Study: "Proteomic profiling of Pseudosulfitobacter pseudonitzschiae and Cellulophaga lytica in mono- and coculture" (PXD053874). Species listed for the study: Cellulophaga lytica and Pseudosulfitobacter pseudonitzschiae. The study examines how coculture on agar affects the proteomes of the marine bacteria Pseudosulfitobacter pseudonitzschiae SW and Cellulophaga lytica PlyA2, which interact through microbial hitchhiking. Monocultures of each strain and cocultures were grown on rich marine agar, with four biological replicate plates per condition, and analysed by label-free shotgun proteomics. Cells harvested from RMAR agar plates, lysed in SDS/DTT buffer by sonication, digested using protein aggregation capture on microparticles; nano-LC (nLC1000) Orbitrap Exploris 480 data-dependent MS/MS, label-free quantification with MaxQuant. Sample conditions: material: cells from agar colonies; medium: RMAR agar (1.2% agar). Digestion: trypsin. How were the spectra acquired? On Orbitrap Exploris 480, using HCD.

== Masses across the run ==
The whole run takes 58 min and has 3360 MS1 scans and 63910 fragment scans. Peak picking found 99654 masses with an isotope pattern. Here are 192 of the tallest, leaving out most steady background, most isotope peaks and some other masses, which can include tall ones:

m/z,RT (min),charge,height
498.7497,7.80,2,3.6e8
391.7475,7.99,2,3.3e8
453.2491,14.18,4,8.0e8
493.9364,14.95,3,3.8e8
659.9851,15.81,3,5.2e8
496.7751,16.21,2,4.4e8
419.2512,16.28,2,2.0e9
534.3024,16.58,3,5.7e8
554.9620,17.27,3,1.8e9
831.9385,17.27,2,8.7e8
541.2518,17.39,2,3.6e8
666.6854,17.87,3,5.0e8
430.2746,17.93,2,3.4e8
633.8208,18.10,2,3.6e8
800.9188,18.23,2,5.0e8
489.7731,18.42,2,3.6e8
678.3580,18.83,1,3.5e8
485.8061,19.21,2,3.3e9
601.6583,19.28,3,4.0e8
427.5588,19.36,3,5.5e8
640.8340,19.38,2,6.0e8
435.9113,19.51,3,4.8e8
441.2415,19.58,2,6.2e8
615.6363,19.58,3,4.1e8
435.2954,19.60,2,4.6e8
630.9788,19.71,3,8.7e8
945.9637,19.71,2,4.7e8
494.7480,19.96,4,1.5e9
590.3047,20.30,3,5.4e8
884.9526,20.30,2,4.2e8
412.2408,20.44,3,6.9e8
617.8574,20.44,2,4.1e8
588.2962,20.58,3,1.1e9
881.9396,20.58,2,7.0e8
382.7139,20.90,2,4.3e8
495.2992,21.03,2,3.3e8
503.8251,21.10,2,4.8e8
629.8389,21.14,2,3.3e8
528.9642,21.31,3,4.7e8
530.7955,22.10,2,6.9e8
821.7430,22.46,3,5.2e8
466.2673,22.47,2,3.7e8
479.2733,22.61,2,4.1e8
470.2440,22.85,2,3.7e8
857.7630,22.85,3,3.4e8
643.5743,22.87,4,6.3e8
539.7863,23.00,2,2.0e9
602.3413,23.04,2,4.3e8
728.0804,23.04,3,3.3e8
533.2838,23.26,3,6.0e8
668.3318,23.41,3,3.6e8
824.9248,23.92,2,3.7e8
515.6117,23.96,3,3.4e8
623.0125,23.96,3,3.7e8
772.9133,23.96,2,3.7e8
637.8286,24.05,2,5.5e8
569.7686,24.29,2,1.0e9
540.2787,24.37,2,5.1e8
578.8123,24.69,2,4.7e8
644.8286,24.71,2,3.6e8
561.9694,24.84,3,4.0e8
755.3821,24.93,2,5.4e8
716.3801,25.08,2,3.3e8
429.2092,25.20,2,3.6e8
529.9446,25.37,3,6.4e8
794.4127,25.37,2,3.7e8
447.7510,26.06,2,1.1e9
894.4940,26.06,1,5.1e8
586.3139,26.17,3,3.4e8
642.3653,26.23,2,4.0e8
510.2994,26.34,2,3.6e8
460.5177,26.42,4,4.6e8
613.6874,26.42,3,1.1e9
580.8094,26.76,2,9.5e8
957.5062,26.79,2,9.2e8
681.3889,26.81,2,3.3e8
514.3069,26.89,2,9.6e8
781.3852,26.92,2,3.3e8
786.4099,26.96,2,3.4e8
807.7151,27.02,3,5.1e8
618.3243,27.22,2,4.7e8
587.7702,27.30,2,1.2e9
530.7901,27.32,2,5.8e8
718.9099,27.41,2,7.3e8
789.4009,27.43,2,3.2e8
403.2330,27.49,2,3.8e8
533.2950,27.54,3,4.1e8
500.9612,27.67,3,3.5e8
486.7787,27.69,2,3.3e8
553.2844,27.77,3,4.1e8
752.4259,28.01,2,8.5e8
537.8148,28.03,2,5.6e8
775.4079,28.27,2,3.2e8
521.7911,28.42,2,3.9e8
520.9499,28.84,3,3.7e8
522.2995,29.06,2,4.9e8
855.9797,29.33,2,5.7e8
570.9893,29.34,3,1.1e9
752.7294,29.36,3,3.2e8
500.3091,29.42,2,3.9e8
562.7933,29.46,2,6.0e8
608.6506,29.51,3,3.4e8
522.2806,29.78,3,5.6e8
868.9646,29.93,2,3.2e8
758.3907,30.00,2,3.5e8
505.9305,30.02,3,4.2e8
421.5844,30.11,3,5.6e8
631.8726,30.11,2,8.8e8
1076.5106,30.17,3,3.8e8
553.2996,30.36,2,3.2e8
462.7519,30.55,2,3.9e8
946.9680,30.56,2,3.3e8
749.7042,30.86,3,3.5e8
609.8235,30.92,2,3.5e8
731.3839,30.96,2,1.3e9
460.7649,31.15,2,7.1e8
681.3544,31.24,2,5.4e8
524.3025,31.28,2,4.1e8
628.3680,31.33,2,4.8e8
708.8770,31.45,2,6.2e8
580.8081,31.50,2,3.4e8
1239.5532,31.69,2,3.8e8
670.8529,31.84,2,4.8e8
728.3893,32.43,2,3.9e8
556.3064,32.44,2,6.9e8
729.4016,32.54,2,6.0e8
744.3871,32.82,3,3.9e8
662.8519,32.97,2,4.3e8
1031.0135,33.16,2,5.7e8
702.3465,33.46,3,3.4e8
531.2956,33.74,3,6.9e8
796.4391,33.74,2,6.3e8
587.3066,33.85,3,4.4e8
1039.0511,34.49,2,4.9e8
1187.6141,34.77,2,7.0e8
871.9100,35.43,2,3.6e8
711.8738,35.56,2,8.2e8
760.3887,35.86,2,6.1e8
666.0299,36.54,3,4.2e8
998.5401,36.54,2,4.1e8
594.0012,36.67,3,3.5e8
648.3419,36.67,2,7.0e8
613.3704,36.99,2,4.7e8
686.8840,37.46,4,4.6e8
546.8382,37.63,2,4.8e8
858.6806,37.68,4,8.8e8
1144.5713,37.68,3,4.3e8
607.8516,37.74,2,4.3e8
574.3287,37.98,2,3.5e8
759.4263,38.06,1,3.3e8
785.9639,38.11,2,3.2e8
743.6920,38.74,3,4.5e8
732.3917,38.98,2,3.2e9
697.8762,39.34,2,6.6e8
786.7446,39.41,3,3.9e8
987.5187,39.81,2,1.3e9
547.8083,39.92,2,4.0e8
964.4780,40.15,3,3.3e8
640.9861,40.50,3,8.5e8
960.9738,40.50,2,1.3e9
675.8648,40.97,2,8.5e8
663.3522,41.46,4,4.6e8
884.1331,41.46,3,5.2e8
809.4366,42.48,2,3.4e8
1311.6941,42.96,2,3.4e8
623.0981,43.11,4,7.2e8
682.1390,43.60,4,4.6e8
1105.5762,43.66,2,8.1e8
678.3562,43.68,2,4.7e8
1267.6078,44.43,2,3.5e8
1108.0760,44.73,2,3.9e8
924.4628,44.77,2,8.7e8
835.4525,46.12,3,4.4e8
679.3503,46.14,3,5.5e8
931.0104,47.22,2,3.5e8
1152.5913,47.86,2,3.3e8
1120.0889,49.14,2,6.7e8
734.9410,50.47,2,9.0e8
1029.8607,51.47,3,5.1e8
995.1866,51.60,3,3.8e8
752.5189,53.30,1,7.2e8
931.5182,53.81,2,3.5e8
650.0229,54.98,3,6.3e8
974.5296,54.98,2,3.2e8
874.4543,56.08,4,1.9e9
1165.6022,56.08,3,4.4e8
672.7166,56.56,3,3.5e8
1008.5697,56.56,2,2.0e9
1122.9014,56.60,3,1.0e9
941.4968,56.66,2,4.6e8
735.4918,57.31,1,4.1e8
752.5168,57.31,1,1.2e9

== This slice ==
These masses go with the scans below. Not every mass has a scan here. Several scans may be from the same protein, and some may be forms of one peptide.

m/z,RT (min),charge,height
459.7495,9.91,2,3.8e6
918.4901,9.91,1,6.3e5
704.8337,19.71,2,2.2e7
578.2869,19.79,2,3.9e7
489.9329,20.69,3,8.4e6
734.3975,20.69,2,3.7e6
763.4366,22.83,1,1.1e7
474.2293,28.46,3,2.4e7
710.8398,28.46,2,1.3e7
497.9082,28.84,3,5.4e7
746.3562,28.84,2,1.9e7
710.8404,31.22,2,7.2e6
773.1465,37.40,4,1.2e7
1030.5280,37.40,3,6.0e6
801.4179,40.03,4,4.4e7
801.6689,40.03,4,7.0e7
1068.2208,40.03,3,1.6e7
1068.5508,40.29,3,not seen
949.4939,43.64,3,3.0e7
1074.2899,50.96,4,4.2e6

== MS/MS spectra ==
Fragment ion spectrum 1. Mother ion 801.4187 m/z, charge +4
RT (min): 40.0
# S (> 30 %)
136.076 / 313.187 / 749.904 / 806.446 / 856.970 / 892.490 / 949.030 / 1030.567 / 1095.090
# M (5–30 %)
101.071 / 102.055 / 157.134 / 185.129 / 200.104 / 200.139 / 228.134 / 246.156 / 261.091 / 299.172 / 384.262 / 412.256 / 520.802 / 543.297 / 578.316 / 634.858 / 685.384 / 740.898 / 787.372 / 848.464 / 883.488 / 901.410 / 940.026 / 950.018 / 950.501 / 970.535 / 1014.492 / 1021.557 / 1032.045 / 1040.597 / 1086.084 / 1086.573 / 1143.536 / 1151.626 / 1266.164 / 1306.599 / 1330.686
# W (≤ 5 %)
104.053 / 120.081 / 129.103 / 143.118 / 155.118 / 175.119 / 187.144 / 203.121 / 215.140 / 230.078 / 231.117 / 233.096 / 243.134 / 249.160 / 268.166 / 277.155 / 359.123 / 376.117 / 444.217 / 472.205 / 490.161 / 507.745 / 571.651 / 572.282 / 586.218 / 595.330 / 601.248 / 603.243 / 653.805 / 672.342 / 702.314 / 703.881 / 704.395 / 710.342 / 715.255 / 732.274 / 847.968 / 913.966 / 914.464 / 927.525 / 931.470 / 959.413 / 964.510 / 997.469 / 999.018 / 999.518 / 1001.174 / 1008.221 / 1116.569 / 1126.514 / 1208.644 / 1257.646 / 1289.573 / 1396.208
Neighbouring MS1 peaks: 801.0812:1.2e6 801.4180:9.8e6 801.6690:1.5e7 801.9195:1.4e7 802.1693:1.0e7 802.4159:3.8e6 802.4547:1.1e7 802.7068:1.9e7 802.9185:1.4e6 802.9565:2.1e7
Candidate peptides:
1. IAQVMEDNLEYLATLETIDNGKPIREAR	firm
Source protein: Aldehyde Dehydrogenase (Celly_1449, F0RIE5)
Fragment annotation:
892.490: y16^2
856.970: y15^2
749.904: y13^2
1030.567: y18^2
136.076: immonium Y
949.030: y17^2
1095.090: y19^2
806.446: y14^2
313.187: b3
685.384: y12^2
520.802: y9^2
1143.536: b10
101.071: immonium Q
185.129: b2
412.256: b4
883.488: y16-H2O^2
901.410: b8
157.134: a2
1266.164: y22^2
1014.492: b9
1306.599: b11
1151.626: y20^2
246.156: y2
634.858: y11^2
578.316: y10^2
1086.573: y19-NH3^2
1330.686: y23^2
200.104: int. AQ
1086.084: y19-H2O^2
740.898: y13-H2O^2
102.055: immonium E
1021.557: y18-H2O^2
200.139: int. QV-CO
940.026: y17-H2O^2
1040.597: y9
848.464: y15-NH3^2
299.172: int. AQV
228.134: int. QV
543.297: b5
261.091: int. ME
384.262: a4
787.372: b7
1208.644: y21^2
1126.514: b10-NH3
203.121: int. VM-CO
104.053: immonium M
472.205: int. EDNL
847.968: y15-H2O^2
672.342: b6
249.160: int. YL-CO
243.134: int. LE
1396.208: y24^2
359.123: int. EDN
215.140: int. TL
277.155: int. YL
490.161: int. MEDN
187.144: int. TL-CO
595.330: y16^3
230.078: int. DN
175.119: y1
231.117: int. VM
1289.573: b11-NH3
1257.646: y22-NH3^2
997.469: b9-NH3
376.117: int. MED
571.651: y15^3
233.096: int. ME-CO

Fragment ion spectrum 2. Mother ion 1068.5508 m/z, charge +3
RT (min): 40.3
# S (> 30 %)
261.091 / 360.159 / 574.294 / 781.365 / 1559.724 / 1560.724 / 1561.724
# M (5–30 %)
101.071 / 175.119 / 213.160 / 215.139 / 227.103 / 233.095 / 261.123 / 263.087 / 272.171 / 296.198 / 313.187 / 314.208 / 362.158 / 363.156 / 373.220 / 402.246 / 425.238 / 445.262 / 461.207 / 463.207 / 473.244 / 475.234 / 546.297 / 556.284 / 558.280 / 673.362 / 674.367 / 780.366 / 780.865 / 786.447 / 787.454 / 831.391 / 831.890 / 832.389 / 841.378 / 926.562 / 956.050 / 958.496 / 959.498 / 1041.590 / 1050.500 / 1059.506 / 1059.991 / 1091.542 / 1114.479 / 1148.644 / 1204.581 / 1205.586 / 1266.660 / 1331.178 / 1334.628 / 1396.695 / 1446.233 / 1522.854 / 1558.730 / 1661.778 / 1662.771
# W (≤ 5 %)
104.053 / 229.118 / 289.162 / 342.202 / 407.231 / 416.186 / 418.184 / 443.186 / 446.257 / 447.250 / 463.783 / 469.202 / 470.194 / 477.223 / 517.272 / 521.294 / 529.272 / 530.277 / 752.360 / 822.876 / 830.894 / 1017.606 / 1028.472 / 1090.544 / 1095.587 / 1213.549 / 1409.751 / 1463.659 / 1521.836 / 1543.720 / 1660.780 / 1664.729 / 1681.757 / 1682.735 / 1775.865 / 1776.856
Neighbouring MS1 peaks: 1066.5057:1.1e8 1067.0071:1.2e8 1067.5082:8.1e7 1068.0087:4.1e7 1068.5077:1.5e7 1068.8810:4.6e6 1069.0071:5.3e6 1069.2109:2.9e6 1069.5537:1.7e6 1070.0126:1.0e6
Against scan 1, the neutral mass is about 0.98 Da heavier. Recurring here: that scan's b3 and y1. Moved by the same mass, divided by the ion's charge: that scan's y9 to 1041.590, y9^2 to 521.294, y19^2 to 1095.587, y22^2 to 1266.660, y23^2 to 1331.178.
Candidate peptides:
1. IAQVMEDNLEYLATLETIDN(deam)GKPIREAR	good
Source protein: Aldehyde Dehydrogenase (Celly_1449, F0RIE5)
Fragment annotation:
1396.695: y24^2
313.187: b3
1331.178: y23^2
926.562: y8
101.071: immonium Q
1446.233: y25^2
175.119: y1
1266.660: y22^2
1041.590: y9
104.053: immonium M
521.294: y9^2
463.783: y8^2
1095.587: y19^2

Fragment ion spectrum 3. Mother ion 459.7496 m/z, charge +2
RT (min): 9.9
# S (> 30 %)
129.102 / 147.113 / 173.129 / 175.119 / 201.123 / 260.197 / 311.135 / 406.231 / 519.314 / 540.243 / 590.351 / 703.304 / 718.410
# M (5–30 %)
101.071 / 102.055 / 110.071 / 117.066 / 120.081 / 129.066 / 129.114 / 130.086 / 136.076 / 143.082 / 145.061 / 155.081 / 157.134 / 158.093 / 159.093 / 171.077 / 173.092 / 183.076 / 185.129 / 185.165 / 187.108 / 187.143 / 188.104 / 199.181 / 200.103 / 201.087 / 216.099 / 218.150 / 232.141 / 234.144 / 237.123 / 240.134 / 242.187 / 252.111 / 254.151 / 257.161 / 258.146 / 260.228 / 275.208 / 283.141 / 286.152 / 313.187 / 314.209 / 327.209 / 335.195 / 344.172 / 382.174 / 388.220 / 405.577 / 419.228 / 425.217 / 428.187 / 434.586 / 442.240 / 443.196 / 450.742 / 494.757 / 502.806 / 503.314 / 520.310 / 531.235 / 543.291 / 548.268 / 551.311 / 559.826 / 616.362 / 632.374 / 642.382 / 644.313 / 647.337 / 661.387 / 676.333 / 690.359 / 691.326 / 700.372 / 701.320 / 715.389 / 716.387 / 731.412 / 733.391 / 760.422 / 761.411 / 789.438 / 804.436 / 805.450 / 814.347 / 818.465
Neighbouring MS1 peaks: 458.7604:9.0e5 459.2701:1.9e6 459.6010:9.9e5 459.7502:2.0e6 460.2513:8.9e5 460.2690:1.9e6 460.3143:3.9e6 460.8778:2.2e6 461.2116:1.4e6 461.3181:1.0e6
Candidate peptides:
1. EAGAALATSK	firm
Source protein: Aldehyde Dehydrogenase (Celly_1449, F0RIE5)
Fragment annotation:
129.102: y1-H2O
590.351: y6
147.113: y1
718.410: y8
519.314: y5
406.231: y4
311.135: b4-H2O
130.086: y1-NH3
173.092: a2
450.742: p-H2O^2
234.144: y2
335.195: y3
183.076: b2-H2O
382.174: b5-H2O
661.387: y7
388.220: y4-H2O
200.103: int. AGA
102.055: a1
201.087: b2
313.187: int. GAAL

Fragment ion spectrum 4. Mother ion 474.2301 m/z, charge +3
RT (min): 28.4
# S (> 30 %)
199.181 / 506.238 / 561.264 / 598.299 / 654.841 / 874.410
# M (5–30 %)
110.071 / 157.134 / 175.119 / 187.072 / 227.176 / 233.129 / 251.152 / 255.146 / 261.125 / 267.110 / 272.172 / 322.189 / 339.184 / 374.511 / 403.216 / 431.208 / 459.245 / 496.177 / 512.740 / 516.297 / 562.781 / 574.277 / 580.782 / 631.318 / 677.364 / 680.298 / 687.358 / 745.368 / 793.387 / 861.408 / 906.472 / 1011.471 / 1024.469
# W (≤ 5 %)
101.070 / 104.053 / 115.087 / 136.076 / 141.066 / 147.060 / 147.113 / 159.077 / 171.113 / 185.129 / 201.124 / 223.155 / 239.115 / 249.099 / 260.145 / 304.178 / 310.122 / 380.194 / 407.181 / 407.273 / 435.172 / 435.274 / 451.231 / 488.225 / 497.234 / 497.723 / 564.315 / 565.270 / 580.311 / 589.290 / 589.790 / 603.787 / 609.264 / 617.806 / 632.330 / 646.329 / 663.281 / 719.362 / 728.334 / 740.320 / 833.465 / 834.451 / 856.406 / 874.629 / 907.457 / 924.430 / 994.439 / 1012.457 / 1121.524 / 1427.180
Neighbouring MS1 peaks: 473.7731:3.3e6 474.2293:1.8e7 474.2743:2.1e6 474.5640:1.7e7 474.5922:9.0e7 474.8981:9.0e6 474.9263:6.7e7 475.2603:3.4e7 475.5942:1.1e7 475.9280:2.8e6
Candidate peptides:
1. ADIPYC[+71.0371]IDHFR	good
Source protein: Aldehyde Dehydrogenase (Celly_1449, F0RIE5)
Fragment annotation:
561.264: y8^2
861.408: y6
110.071: immonium H
322.189: y2
1024.469: y7
459.245: y3
687.358: y5
512.740: y7^2
175.119: y1
374.511: y8^3
574.277: y4
431.208: y6^2
187.072: b2
159.077: a2
435.172: int. PYC[+71.0371]
136.076: immonium Y
304.178: y2-H2O
663.281: int. PYC[+71.0371]ID
1121.524: y8
617.806: y9^2

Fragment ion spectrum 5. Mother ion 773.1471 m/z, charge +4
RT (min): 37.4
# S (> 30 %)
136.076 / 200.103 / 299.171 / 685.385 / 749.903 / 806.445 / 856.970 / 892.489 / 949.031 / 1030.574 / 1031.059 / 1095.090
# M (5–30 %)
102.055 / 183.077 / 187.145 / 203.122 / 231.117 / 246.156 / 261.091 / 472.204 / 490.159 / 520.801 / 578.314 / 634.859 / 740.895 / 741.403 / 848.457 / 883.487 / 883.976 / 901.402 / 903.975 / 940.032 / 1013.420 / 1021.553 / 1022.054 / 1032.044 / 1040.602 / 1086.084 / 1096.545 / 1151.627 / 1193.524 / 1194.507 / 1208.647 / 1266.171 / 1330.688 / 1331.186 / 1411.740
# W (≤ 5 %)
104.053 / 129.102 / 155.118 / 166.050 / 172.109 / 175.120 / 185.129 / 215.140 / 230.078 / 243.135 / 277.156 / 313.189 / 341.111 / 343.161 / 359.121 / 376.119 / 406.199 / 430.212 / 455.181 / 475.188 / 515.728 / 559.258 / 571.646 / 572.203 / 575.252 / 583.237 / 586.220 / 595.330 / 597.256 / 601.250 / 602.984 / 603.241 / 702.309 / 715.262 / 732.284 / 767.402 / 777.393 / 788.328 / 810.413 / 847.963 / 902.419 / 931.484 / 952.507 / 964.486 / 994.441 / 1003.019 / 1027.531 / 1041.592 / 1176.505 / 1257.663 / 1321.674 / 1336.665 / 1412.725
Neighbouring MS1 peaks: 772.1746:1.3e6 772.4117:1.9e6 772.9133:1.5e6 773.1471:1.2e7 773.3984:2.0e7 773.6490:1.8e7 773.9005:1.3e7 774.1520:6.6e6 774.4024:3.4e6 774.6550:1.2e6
Relative to scan 1, the neutral mass is about 113.09 Da lighter. The peaks in common include that scan's y16^3, y17^2, y18^2, y19^2, y20^2, y21^2, y22^2 and y23^2. Moved by the same mass: that scan's b3 to 200.103 (b2 here), b4 to 299.171 (b3 here), b5 to 430.212 (b4 here), b6 to 559.258 (b5 here), b8 to 788.328 (b7 here).
Candidate peptides:
1. AQVMEDNLEYLATLETIDNGKPIREAR	firm
Source protein: Aldehyde Dehydrogenase (Celly_1449, F0RIE5)
Fragment annotation:
892.489: y16^2
200.103: b2
856.970: y15^2
749.903: y13^2
1030.574: y18^2
1095.090: y19^2
949.031: y17^2
806.445: y14^2
136.076: immonium Y
685.385: y12^2
299.171: b3
520.801: y9^2
183.077: b2-NH3
1331.186: y23^2 M+1
883.976: y16-NH3^2
203.122: int. VM-CO
1151.627: y20^2
1266.171: y22^2
883.487: y16-H2O^2
1330.688: y23^2
578.314: y10^2
1022.054: y18-NH3^2
1086.084: y19-H2O^2
1193.524: b10
246.156: y2
634.859: y11^2
1208.647: y21^2
940.032: y17-H2O^2
1040.602: y9
741.403: y13-NH3^2
1013.420: b9-NH3
472.204: int. EDNL
901.402: b8
1021.553: y18-H2O^2
261.091: int. ME
740.895: y13-H2O^2
187.145: int. TL-CO
848.457: y15-NH3^2
490.159: int. MEDN
102.055: immonium E
231.117: int. VM
104.053: immonium M
559.258: b5
359.121: int. EDN
430.212: b4
788.328: b7
1176.505: b10-NH3
595.330: y16^3
172.109: a2
376.119: int. MED
1257.663: y22-NH3^2
847.963: y15-H2O^2
185.129: int. LA
230.078: int. DN
175.120: y1
1321.674: y23-H2O^2
343.161: int. DNL
341.111: int. EDN-H2O
243.135: int. LE
215.140: int. TL
406.199: int. LEY
475.188: int. VMED
277.156: int. YL
571.646: y15^3

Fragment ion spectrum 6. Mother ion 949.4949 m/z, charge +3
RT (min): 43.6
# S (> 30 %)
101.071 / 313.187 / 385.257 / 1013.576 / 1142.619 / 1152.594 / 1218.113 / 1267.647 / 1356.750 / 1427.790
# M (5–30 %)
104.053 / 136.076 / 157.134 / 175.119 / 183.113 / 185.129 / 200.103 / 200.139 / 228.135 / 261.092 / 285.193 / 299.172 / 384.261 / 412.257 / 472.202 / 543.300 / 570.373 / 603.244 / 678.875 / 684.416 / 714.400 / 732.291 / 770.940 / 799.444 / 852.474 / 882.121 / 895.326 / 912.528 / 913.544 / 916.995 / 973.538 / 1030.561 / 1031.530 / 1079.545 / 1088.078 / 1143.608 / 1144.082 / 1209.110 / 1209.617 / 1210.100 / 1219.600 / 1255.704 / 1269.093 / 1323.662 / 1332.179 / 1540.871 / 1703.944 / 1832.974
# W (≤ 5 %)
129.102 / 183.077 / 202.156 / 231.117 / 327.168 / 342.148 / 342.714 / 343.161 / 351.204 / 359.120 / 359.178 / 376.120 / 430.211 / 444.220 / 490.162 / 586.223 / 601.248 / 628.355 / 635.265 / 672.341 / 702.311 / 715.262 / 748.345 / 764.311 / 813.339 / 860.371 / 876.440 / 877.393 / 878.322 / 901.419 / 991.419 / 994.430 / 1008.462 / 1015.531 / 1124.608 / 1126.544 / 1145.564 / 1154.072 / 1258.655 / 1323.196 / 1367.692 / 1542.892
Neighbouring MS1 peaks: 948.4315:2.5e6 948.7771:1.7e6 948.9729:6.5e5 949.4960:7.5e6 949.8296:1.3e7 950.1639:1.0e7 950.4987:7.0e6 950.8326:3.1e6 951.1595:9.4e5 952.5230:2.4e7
Relative to scan 1, the neutral mass is about 356.18 Da lighter. Shared peaks include scan 1's b2, b3, b4, b5, b6, b8 and y1. Shifted by that mass, divided by the ion's charge: that scan's y9 to 684.416 (y6 here), y9^2 to 342.714 (y6^2 here), y14^2 to 628.355 (y11^2 here), y15^2 to 678.875 (y12^2 here), y16^2 to 714.400 (y13^2 here).
Candidate peptides:
1. IAQVMEDNLEYLATLETIDNGKPIR	firm
Source protein: Aldehyde Dehydrogenase (Celly_1449, F0RIE5)
Fragment annotation:
313.187: b3
1218.113: y21^2
101.071: immonium Q
1142.619: y10
1427.790: y13
385.257: y3
1356.750: y12
1152.594: y20^2
1267.647: y22^2
1013.576: y9
1255.704: y11
684.416: y6
412.257: b4
185.129: b2
799.444: y7
200.103: int. AQ
1088.078: y19^2
1540.871: y14
200.139: int. QV-CO
912.528: y8
916.995: y16^2
299.172: int. AQV
157.134: a2
228.135: int. QV
136.076: immonium Y
852.474: y15^2
384.261: a4
1030.561: y18^2
1703.944: y15
973.538: y17^2
1144.082: y20-NH3^2
175.119: y1
1209.617: y21-H2O^2 M+1
714.400: y13^2
472.202: int. EDNL
570.373: y5
678.875: y12^2
770.940: y14^2
104.053: immonium M
285.193: a3
543.300: b5
261.092: int. ME
1832.974: y16
1209.110: y21-H2O^2
1124.608: y10-H2O
430.211: int. AQVM
343.161: int. DNL
231.117: int. VM
359.120: int. EDN
342.714: y6^2
628.355: y11^2
672.341: b6
359.178: int. QVM
376.120: int. MED
490.162: int. MEDN
901.419: b8

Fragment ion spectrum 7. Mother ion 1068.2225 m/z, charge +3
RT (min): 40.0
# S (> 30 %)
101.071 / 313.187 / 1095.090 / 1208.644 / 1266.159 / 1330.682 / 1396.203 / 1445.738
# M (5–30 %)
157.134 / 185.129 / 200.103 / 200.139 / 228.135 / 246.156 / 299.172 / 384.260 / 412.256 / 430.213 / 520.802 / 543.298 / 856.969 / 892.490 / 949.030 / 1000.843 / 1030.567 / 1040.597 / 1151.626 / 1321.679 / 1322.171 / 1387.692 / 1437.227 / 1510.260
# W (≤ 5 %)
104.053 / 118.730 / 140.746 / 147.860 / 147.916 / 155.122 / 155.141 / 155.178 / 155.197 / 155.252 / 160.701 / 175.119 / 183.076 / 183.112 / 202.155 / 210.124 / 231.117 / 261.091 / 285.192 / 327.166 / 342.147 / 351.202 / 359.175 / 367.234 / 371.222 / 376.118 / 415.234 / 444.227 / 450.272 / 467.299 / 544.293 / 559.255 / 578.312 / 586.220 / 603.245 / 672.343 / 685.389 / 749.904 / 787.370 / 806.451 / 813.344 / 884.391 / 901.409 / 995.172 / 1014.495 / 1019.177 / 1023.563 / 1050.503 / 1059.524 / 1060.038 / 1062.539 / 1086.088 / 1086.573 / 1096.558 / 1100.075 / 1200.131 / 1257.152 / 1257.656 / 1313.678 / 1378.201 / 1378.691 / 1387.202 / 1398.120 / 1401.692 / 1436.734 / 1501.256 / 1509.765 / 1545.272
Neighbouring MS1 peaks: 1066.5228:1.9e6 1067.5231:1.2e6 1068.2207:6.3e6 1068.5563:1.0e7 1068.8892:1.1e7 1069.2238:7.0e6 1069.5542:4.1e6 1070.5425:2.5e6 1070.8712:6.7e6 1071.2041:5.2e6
Same neutral mass as scan 1, in a different charge state and at about the same time. The peaks in common include that scan's y17^2, y18^2, y19^2, y20^2, y21^2, y22^2, y23^2 and y24^2.
Candidate peptides:
1. IAQVMEDNLEYLATLETIDNGKPIREAR	firm
Source protein: Aldehyde Dehydrogenase (Celly_1449, F0RIE5)
Fragment annotation:
1396.203: y24^2
313.187: b3
1330.682: y23^2
1445.738: y25^2
1266.159: y22^2
1095.090: y19^2
101.071: immonium Q
1208.644: y21^2
1030.567: y18^2
412.256: b4
1040.597: y9
1151.626: y20^2
185.129: b2
1322.171: y23-NH3^2
892.490: y16^2
200.103: int. AQ
949.030: y17^2
1387.692: y24-NH3^2
200.139: int. QV-CO
299.172: int. AQV
384.260: a4
520.802: y9^2
228.135: int. QV
157.134: a2
1437.227: y25-NH3^2
1510.260: y26^2 M+1
856.969: y15^2
1321.679: y23-H2O^2
543.298: b5
246.156: y2
430.213: int. AQVM
1086.573: y19-NH3^2
1501.256: y26-NH3^2
749.904: y13^2
1257.656: y22-NH3^2
285.192: a3
1509.765: y26^2
1014.495: b9
1200.131: y21-NH3^2
672.343: b6
231.117: int. VM
901.409: b8
1387.202: y24-H2O^2
806.451: y14^2
104.053: immonium M
261.091: int. ME
371.222: y6^2
1545.272: y27^2
175.119: y1
359.175: int. QVM
1257.152: y22-H2O^2
787.370: b7
1436.734: y25-H2O^2
1023.563: y9-NH3
578.312: y10^2
884.391: b8-NH3
376.118: int. MED
1062.539: p-NH3^3

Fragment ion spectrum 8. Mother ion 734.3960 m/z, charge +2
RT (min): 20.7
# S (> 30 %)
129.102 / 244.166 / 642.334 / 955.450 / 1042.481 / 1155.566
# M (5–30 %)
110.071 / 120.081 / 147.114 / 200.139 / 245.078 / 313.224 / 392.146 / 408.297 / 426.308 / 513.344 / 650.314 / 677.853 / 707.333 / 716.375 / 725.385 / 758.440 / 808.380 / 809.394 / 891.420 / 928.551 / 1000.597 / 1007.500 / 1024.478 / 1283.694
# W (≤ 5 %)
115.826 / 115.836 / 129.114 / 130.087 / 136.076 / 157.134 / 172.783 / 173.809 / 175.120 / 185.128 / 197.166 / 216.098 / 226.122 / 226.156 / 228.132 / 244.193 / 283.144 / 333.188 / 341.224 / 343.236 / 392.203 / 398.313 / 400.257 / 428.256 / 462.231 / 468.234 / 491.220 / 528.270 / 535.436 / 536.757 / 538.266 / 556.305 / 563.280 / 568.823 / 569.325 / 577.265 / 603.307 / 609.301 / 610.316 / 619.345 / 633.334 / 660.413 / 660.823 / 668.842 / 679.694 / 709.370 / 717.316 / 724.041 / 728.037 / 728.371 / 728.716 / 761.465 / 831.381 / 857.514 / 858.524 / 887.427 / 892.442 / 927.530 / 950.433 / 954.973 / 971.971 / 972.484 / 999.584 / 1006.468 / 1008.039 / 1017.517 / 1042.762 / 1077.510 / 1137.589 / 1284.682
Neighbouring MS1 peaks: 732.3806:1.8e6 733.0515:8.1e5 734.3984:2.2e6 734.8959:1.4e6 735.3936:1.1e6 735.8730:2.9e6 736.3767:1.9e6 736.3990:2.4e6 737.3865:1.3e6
Candidate peptides:
1. IAKLSFTGSTETGR	firm
Source protein: Aldehyde Dehydrogenase (Celly_1449, F0RIE5)
Fragment annotation:
1042.481: y10
1155.566: y11
642.334: y12^2
955.450: y9
808.380: y8
426.308: b4
707.333: y7
677.853: y13^2
200.139: int. AK
313.224: b3
725.385: p-H2O^2
408.297: b4-H2O
513.344: b5
1024.478: y10-H2O
120.081: immonium F
650.314: y6
660.413: b6
175.120: y1
185.128: b2
333.188: y3
563.280: y5
633.334: y12-H2O^2
157.134: a2
129.114: immonium R
668.842: y13-H2O^2
462.231: y4
398.313: a4
400.257: int. AKLS
761.465: b7
610.316: b12-NH3^2

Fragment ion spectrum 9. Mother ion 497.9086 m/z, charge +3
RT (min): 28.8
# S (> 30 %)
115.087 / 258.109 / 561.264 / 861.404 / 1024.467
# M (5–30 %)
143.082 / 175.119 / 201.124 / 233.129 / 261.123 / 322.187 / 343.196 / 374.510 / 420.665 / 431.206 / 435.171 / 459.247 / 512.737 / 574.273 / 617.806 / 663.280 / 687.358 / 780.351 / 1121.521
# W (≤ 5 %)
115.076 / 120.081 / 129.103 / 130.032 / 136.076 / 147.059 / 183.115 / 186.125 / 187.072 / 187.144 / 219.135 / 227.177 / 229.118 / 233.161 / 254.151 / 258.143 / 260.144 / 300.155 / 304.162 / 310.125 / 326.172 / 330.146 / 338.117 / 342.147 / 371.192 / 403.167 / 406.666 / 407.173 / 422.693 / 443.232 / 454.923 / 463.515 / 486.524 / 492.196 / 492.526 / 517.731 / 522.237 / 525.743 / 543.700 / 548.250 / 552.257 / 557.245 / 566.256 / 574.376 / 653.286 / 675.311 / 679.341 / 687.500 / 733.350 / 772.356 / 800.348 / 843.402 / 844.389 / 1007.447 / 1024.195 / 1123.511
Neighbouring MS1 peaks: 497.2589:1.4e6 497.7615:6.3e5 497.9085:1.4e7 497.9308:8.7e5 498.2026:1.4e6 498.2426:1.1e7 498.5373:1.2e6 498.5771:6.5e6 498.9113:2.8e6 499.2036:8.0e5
Relative to scan 4, this peptide measures about 71.04 Da heavier. Recurring here: scan 4's y5, y6, y6^2, y7, y7^2, y8, y8^2 and y9^2. Shifted by that mass: scan 4's b2 to 258.109 (b3 here).
Candidate peptides:
1. AADIPYC[+71.0371]IDHFR	good
Source protein: Aldehyde Dehydrogenase (Celly_1449, F0RIE5)
Fragment annotation:
561.264: y8^2
861.404: y6
258.109: b3
115.087: a2
1024.467: y7
233.129: int. PY-CO
143.082: b2
201.124: int. DI-CO
1121.521: y8
459.247: y3
512.737: y7^2
687.358: y5
574.273: y4
261.123: int. PY
431.206: y6^2
435.171: int. PYC[+71.0371]
343.196: a4
322.187: y2
175.119: y1
617.806: y9^2
663.280: int. PYC[+71.0371]ID
136.076: immonium Y
552.257: y8-H2O^2
120.081: immonium F
229.118: int. DI
187.072: int. AD
548.250: int. IPYC[+71.0371]
310.125: int. YC[+71.0371]-CO
326.172: int. DIP
338.117: int. YC[+71.0371]
300.155: int. ADI
403.167: int. C[+71.0371]ID
422.693: y6-NH3^2
371.192: b4
1007.447: y7-NH3
557.245: y4-NH3
843.402: y6-H2O

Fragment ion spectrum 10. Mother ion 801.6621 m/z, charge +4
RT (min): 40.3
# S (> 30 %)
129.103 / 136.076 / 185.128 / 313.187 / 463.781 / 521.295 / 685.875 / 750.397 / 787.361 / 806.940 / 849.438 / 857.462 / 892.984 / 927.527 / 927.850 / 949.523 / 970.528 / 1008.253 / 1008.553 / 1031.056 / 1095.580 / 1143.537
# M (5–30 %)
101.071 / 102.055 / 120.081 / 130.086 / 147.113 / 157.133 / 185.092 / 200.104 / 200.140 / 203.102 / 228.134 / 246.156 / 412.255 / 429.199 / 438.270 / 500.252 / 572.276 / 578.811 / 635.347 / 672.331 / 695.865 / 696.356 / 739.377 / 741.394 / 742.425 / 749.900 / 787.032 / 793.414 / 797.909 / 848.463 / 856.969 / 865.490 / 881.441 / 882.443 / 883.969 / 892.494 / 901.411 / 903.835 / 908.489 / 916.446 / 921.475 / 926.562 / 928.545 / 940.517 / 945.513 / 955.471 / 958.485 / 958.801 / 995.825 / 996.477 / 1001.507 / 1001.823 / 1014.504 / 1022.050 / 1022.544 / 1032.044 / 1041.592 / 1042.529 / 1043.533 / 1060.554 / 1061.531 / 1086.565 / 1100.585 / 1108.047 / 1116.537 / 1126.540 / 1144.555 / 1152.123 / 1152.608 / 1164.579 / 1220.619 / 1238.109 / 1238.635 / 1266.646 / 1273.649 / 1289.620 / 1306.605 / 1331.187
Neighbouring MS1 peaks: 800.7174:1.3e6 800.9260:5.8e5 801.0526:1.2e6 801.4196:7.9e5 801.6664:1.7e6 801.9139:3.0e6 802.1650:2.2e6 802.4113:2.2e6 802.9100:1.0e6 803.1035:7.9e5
The same neutral mass as scan 2, in a different charge state and at about the same time. The peaks in common include that scan's b3, y8, y8^2, y9, y9^2, y19^2, y22^2 and y23^2.
Candidate peptides:
1. IAQVMEDNLEYLATLETIDN(deam)GKPIREAR	good
Source protein: Aldehyde Dehydrogenase (Celly_1449, F0RIE5)
Fragment annotation:
892.984: y16^2
857.462: y15^2
750.397: y13^2
1031.056: y18^2
521.295: y9^2
136.076: immonium Y
463.781: y8^2
685.875: y12^2
806.940: y14^2
313.187: b3
949.523: y17^2
787.361: b7
1095.580: y19^2
185.128: b2
1143.537: b10
157.133: a2
926.562: y8
101.071: immonium Q
1041.592: y9
741.394: y13-H2O^2
883.969: y16-H2O^2
901.411: b8
1306.605: b11
102.055: immonium E
412.255: b4
848.463: y15-H2O^2
635.347: y11^2
246.156: y2
578.811: y10^2
1022.544: y18-NH3^2
1014.504: b9
228.134: int. QV
1331.187: y23^2
200.140: int. QV-CO
940.517: y17-H2O^2
200.104: int. AQ
1086.565: y19-H2O^2
1266.646: y22^2
1022.050: y18-H2O^2
1152.123: y20^2
996.477: b9-H2O
672.331: b6

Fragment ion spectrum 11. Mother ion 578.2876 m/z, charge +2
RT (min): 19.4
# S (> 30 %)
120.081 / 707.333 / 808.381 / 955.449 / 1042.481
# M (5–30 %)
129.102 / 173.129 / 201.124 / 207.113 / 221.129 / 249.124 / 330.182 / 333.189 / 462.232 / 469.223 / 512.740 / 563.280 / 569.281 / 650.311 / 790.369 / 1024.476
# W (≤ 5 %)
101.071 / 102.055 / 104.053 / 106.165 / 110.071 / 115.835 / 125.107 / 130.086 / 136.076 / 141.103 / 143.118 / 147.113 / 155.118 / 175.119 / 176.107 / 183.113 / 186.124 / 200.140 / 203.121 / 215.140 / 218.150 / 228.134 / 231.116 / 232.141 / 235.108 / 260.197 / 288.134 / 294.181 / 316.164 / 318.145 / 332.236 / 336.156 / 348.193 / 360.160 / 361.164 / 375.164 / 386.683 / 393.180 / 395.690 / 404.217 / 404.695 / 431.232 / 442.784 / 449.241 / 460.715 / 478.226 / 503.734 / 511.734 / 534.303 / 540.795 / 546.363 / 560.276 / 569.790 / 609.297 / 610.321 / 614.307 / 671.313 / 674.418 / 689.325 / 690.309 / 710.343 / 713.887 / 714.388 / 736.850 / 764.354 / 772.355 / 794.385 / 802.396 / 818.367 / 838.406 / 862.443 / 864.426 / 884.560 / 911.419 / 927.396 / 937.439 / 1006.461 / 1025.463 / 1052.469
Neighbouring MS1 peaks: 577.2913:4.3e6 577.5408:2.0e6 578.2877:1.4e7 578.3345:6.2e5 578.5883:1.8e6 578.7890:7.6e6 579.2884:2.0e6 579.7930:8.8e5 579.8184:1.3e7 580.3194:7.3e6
Compared with scan 8, this peptide measures about 312.22 Da lighter. Shared peaks include scan 8's y3, y4, y5, y6, y7, y8, y9 and y10. Shifted by that mass: that scan's b5 to 201.124 (b2 here), b6 to 348.193 (b3 here), b7 to 449.241 (b4 here).
Candidate peptides:
1. LSFTGSTETGR	firm
Source protein: Aldehyde Dehydrogenase (Celly_1449, F0RIE5)
Fragment annotation:
707.333: y7
808.381: y8
120.081: immonium F
955.449: y9
1042.481: y10
650.311: y6
201.124: b2
173.129: a2
563.280: y5
330.182: b3-H2O
221.129: int. FT-CO
469.223: y9-H2O^2
249.124: int. FT
207.113: int. SF-CO
512.740: y10-H2O^2
333.189: y3
462.232: y4
790.369: y8-H2O
1024.476: y10-H2O
569.281: p-H2O^2
235.108: int. SF
937.439: y9-H2O
395.690: y8-H2O^2
336.156: int. SFT
689.325: y7-H2O
478.226: y9^2
183.113: b2-H2O
175.119: y1
404.695: y8^2
318.145: int. SFT-H2O
449.241: b4
1025.463: y10-NH3
232.141: y2
431.232: b4-H2O
690.309: y7-NH3
348.193: b3
102.055: immonium E
393.180: int. SFTG
316.164: y3-NH3

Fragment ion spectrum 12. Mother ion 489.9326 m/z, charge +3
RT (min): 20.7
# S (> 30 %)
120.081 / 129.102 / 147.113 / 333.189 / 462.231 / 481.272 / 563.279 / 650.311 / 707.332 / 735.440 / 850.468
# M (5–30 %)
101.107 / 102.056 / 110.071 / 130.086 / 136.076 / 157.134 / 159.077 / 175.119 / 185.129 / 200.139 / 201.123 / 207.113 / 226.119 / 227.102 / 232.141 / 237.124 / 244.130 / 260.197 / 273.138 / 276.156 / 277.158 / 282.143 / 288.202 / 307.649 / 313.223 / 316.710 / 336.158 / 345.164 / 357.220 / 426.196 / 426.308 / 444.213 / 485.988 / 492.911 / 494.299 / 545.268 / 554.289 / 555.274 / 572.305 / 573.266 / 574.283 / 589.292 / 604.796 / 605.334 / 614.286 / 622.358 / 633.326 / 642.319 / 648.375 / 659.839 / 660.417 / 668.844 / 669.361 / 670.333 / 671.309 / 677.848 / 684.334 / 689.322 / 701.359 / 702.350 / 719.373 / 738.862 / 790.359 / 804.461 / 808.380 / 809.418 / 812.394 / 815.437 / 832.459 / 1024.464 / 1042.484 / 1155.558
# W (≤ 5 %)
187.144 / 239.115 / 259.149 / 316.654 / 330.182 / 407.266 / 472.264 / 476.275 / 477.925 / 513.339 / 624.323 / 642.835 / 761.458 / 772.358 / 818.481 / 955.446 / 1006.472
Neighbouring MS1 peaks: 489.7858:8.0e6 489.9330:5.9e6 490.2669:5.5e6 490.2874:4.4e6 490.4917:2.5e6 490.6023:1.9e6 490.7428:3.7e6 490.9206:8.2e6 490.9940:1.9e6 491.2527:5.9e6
The same neutral mass as scan 8, at another charge and at about the same time. The peaks in common include that scan's y5, y6, y7, y8, y9, y10, y11 and y13^2.
Candidate peptides:
1. IAKLSFTGSTETGR	firm
Source protein: Aldehyde Dehydrogenase (Celly_1449, F0RIE5)
Fragment annotation:
707.332: y7
462.231: y4
563.279: y5
120.081: immonium F
333.189: y3
650.311: y6
808.380: y8
185.129: b2
157.134: a2
273.138: y5-H2O^2
660.417: b6
689.322: y7-H2O
1042.484: y10
677.848: y13^2
175.119: y1
668.844: y13-H2O^2
444.213: y4-H2O
1155.558: y11
336.158: int. SFT
790.359: y8-H2O
633.326: y12-H2O^2
232.141: y2
282.143: y5^2
101.107: immonium K
1024.464: y10-H2O
313.223: b3
426.308: b4
345.164: y7-H2O^2
545.268: y5-H2O
102.056: immonium E
761.458: b7
818.481: b8
316.654: y6-H2O^2
513.339: b5
955.446: y9
Probable co-eluting peptide: KDIQSFIK [z=2] - y1 147.113, b2 244.130, y2 260.197, y3 407.266, y4 494.299, b5 572.305, y5 622.358, b6 719.373, y6 735.440, b7 832.459, y7 850.468

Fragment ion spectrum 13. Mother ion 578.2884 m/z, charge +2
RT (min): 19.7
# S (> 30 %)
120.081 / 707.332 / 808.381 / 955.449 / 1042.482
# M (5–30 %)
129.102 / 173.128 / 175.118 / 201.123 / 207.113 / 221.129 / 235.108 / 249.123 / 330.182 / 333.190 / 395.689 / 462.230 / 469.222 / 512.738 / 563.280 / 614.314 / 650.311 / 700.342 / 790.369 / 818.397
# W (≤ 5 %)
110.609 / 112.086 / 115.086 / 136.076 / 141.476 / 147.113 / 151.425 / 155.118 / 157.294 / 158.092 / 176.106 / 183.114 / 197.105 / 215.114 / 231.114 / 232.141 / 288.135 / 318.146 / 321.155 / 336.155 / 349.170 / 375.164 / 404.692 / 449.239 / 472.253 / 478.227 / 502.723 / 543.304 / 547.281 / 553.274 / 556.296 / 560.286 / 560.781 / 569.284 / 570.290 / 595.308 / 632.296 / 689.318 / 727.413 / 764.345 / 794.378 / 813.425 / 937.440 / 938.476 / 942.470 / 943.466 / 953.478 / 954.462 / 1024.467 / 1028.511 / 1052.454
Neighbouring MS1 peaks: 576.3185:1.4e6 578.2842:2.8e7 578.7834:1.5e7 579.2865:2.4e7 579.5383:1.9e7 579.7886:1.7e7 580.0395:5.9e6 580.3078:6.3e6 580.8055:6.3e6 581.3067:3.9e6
The same precursor as scan 11 and at about the same time. Recurring here: that scan's y5, y6, y7, y8, y8^2, y9, y9^2 and y10.
Candidate peptides:
1. LSFTGSTETGR	firm
Source protein: Aldehyde Dehydrogenase (Celly_1449, F0RIE5)
Fragment annotation:
707.332: y7
808.381: y8
120.081: immonium F
955.449: y9
1042.482: y10
650.311: y6
201.123: b2
469.222: y9-H2O^2
221.129: int. FT-CO
330.182: b3-H2O
563.280: y5
173.128: a2
249.123: int. FT
512.738: y10-H2O^2
333.190: y3
207.113: int. SF-CO
175.118: y1
462.230: y4
790.369: y8-H2O
395.689: y8-H2O^2
235.108: int. SF
336.155: int. SFT
183.114: b2-H2O
1024.467: y10-H2O
404.692: y8^2
937.440: y9-H2O
689.318: y7-H2O
478.227: y9^2
569.284: p-H2O^2
232.141: y2
449.239: b4
318.146: int. SFT-H2O
231.114: int. FT-H2O
158.092: y1-NH3
215.114: y2-NH3
632.296: y6-H2O
112.086: immonium R-NH3
Probable co-eluting peptide: GRELFTNYR [z=2] - y4 553.274, y5 700.342, y6 813.425, y7 942.470

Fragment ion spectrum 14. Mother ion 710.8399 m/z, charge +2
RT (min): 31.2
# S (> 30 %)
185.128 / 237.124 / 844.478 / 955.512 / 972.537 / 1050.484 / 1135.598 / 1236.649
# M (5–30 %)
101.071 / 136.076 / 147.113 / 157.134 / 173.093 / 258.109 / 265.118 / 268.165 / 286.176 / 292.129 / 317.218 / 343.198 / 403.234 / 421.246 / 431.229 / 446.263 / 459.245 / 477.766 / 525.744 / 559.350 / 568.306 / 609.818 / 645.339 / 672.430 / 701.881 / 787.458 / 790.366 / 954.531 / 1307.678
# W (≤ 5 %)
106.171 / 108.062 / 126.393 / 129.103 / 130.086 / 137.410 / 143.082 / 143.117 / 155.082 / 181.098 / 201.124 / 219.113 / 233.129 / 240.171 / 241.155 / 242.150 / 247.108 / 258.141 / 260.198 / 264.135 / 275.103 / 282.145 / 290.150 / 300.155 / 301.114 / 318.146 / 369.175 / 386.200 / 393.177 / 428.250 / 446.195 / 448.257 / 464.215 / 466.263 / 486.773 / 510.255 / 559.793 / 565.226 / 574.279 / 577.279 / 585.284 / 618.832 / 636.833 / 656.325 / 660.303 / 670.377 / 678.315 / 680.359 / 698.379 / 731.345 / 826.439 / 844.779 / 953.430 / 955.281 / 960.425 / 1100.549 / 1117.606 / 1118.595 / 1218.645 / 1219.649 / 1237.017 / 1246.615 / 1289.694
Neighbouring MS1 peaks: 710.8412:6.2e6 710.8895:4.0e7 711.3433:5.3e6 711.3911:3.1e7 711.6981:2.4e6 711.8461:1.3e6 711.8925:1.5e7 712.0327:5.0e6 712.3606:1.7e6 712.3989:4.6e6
Against scan 9, this peptide measures about 71.04 Da lighter. Recurring here: scan 9's b2, b3, y3 and y4. Shifted by that mass, divided by the ion's charge: that scan's y6 to 790.366, y7 to 953.430, y8 to 1050.484, y8^2 to 525.744.
Candidate peptides:
1. AADIPYCIDHFR	fair
Source protein: Aldehyde Dehydrogenase (Celly_1449, F0RIE5), if the peptide is right
Fragment annotation:
1050.484: y8
258.109: b3
136.076: immonium Y
525.744: y8^2
459.245: y3
790.366: y6
953.430: y7
143.082: b2
574.279: y4

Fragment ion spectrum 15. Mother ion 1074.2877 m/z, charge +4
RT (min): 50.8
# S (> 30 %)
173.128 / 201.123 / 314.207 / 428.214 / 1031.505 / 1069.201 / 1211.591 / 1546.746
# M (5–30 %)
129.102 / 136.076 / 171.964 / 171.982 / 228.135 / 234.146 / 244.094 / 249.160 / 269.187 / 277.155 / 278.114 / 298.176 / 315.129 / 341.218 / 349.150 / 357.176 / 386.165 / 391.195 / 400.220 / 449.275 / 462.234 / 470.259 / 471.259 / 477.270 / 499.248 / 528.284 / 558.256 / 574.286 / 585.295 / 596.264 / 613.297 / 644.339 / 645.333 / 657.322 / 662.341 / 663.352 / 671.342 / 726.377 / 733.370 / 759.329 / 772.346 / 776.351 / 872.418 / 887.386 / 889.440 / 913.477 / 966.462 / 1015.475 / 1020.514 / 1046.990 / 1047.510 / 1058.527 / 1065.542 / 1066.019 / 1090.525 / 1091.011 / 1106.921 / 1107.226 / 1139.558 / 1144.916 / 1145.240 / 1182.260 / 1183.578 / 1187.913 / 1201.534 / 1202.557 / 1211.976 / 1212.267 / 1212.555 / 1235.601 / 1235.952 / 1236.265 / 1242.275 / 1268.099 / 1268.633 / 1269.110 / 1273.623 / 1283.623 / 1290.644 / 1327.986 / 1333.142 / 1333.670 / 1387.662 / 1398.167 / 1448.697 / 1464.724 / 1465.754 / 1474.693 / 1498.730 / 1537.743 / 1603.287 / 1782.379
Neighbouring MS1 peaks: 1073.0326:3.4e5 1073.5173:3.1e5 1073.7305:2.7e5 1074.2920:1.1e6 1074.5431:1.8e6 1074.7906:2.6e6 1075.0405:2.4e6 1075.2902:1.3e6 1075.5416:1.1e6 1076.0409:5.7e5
Candidate peptides:
1. TVLHNAAENIIPVTM(ox)ELGGKSPNIFFPSVADKDDEFFSK	good
Source protein: Aldehyde Dehydrogenase (Celly_1449, F0RIE5)
Fragment annotation:
201.123: b2
314.207: b3
173.128: a2
1201.534: y10
657.322: y5
1015.475: y8
129.102: y1-H2O
528.284: y4
234.146: y2
1387.662: y12
772.346: y6
887.386: y7

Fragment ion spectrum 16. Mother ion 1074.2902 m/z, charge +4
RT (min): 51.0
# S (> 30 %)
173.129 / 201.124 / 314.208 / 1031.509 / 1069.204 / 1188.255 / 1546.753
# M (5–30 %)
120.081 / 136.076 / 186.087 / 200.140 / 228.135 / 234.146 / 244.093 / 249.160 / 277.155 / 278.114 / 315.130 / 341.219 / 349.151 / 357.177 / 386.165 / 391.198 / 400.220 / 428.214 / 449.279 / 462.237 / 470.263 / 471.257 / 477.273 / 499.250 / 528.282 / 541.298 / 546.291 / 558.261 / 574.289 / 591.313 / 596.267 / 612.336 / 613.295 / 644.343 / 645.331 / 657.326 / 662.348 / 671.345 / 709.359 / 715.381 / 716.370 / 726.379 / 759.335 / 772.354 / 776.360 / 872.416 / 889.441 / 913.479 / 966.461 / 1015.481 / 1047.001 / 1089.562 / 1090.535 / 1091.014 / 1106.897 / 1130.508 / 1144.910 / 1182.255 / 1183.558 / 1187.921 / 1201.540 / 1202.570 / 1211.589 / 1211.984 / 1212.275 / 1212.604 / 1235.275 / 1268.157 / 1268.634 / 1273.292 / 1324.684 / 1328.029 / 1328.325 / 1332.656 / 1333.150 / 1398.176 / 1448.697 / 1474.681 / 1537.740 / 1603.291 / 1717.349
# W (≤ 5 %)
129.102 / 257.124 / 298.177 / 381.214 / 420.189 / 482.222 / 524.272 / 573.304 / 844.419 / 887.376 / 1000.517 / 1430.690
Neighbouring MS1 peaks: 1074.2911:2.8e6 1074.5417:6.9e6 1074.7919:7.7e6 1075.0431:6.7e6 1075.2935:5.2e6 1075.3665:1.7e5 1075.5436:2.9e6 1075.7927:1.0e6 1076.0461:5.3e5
Same precursor as scan 15 and at about the same time. The peaks in common include that scan's b3, y2, y4, y5, y6, y7, y8 and y10.
Candidate peptides:
1. TVLHNAAENIIPVTM(ox)ELGGKSPNIFFPSVADKDDEFFSK	good
Source protein: Aldehyde Dehydrogenase (Celly_1449, F0RIE5)
Fragment annotation:
201.124: b2
314.208: b3
173.129: a2
428.214: int. AENI
357.177: int. ENI
1015.481: y8
1201.540: y10
228.135: int. LGG
315.130: int. AEN
657.326: y5
386.165: int. NAAE
234.146: y2
1130.508: y9
341.219: int. NII
772.354: y6
528.282: y4
470.263: int. ENII
120.081: immonium F
887.376: y7
381.214: y3
298.177: int. PVT
257.124: int. NAA
129.102: y1-H2O

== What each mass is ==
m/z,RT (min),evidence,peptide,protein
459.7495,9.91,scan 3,EAGAALATSK,Aldehyde Dehydrogenase (F0RIE5)
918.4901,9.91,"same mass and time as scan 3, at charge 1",EAGAALATSK,Aldehyde Dehydrogenase (F0RIE5)
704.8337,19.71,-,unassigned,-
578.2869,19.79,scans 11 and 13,LSFTGSTETGR,Aldehyde Dehydrogenase (F0RIE5)
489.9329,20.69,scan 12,IAKLSFTGSTETGR,Aldehyde Dehydrogenase (F0RIE5)
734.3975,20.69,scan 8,IAKLSFTGSTETGR,Aldehyde Dehydrogenase (F0RIE5)
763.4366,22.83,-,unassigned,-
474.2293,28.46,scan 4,ADIPYC[+71.0371]IDHFR,Aldehyde Dehydrogenase (F0RIE5)
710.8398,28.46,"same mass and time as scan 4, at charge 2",ADIPYC[+71.0371]IDHFR,Aldehyde Dehydrogenase (F0RIE5)
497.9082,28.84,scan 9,AADIPYC[+71.0371]IDHFR,Aldehyde Dehydrogenase (F0RIE5)
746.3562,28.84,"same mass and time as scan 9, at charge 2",AADIPYC[+71.0371]IDHFR,Aldehyde Dehydrogenase (F0RIE5)
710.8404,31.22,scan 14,AADIPYCIDHFR (uncertain),"Aldehyde Dehydrogenase (F0RIE5), if the peptide is right"
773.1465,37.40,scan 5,AQVMEDNLEYLATLETIDNGKPIREAR,Aldehyde Dehydrogenase (F0RIE5)
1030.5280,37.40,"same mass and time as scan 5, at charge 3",AQVMEDNLEYLATLETIDNGKPIREAR,Aldehyde Dehydrogenase (F0RIE5)
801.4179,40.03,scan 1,IAQVMEDNLEYLATLETIDNGKPIREAR,Aldehyde Dehydrogenase (F0RIE5)
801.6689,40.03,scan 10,IAQVMEDNLEYLATLETIDN(deam)GKPIREAR,Aldehyde Dehydrogenase (F0RIE5)
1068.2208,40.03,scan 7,IAQVMEDNLEYLATLETIDNGKPIREAR,Aldehyde Dehydrogenase (F0RIE5)
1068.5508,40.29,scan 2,IAQVMEDNLEYLATLETIDN(deam)GKPIREAR,Aldehyde Dehydrogenase (F0RIE5)
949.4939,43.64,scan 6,IAQVMEDNLEYLATLETIDNGKPIR,Aldehyde Dehydrogenase (F0RIE5)
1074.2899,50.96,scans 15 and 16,TVLHNAAENIIPVTM(ox)ELGGKSPNIFFPSVADKDDEFFSK,Aldehyde Dehydrogenase (F0RIE5)

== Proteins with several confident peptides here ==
- Scans 1, 2, 3, 4, 5, 6, 7, 8, 9, 10, 11, 12, 13, 15 and 16: 9 peptides of Aldehyde Dehydrogenase (Celly_1449, F0RIE5). These scans cover residues 81-120, 216-225 and 227-279 of its 500 residues. Scan 14 may belong here too.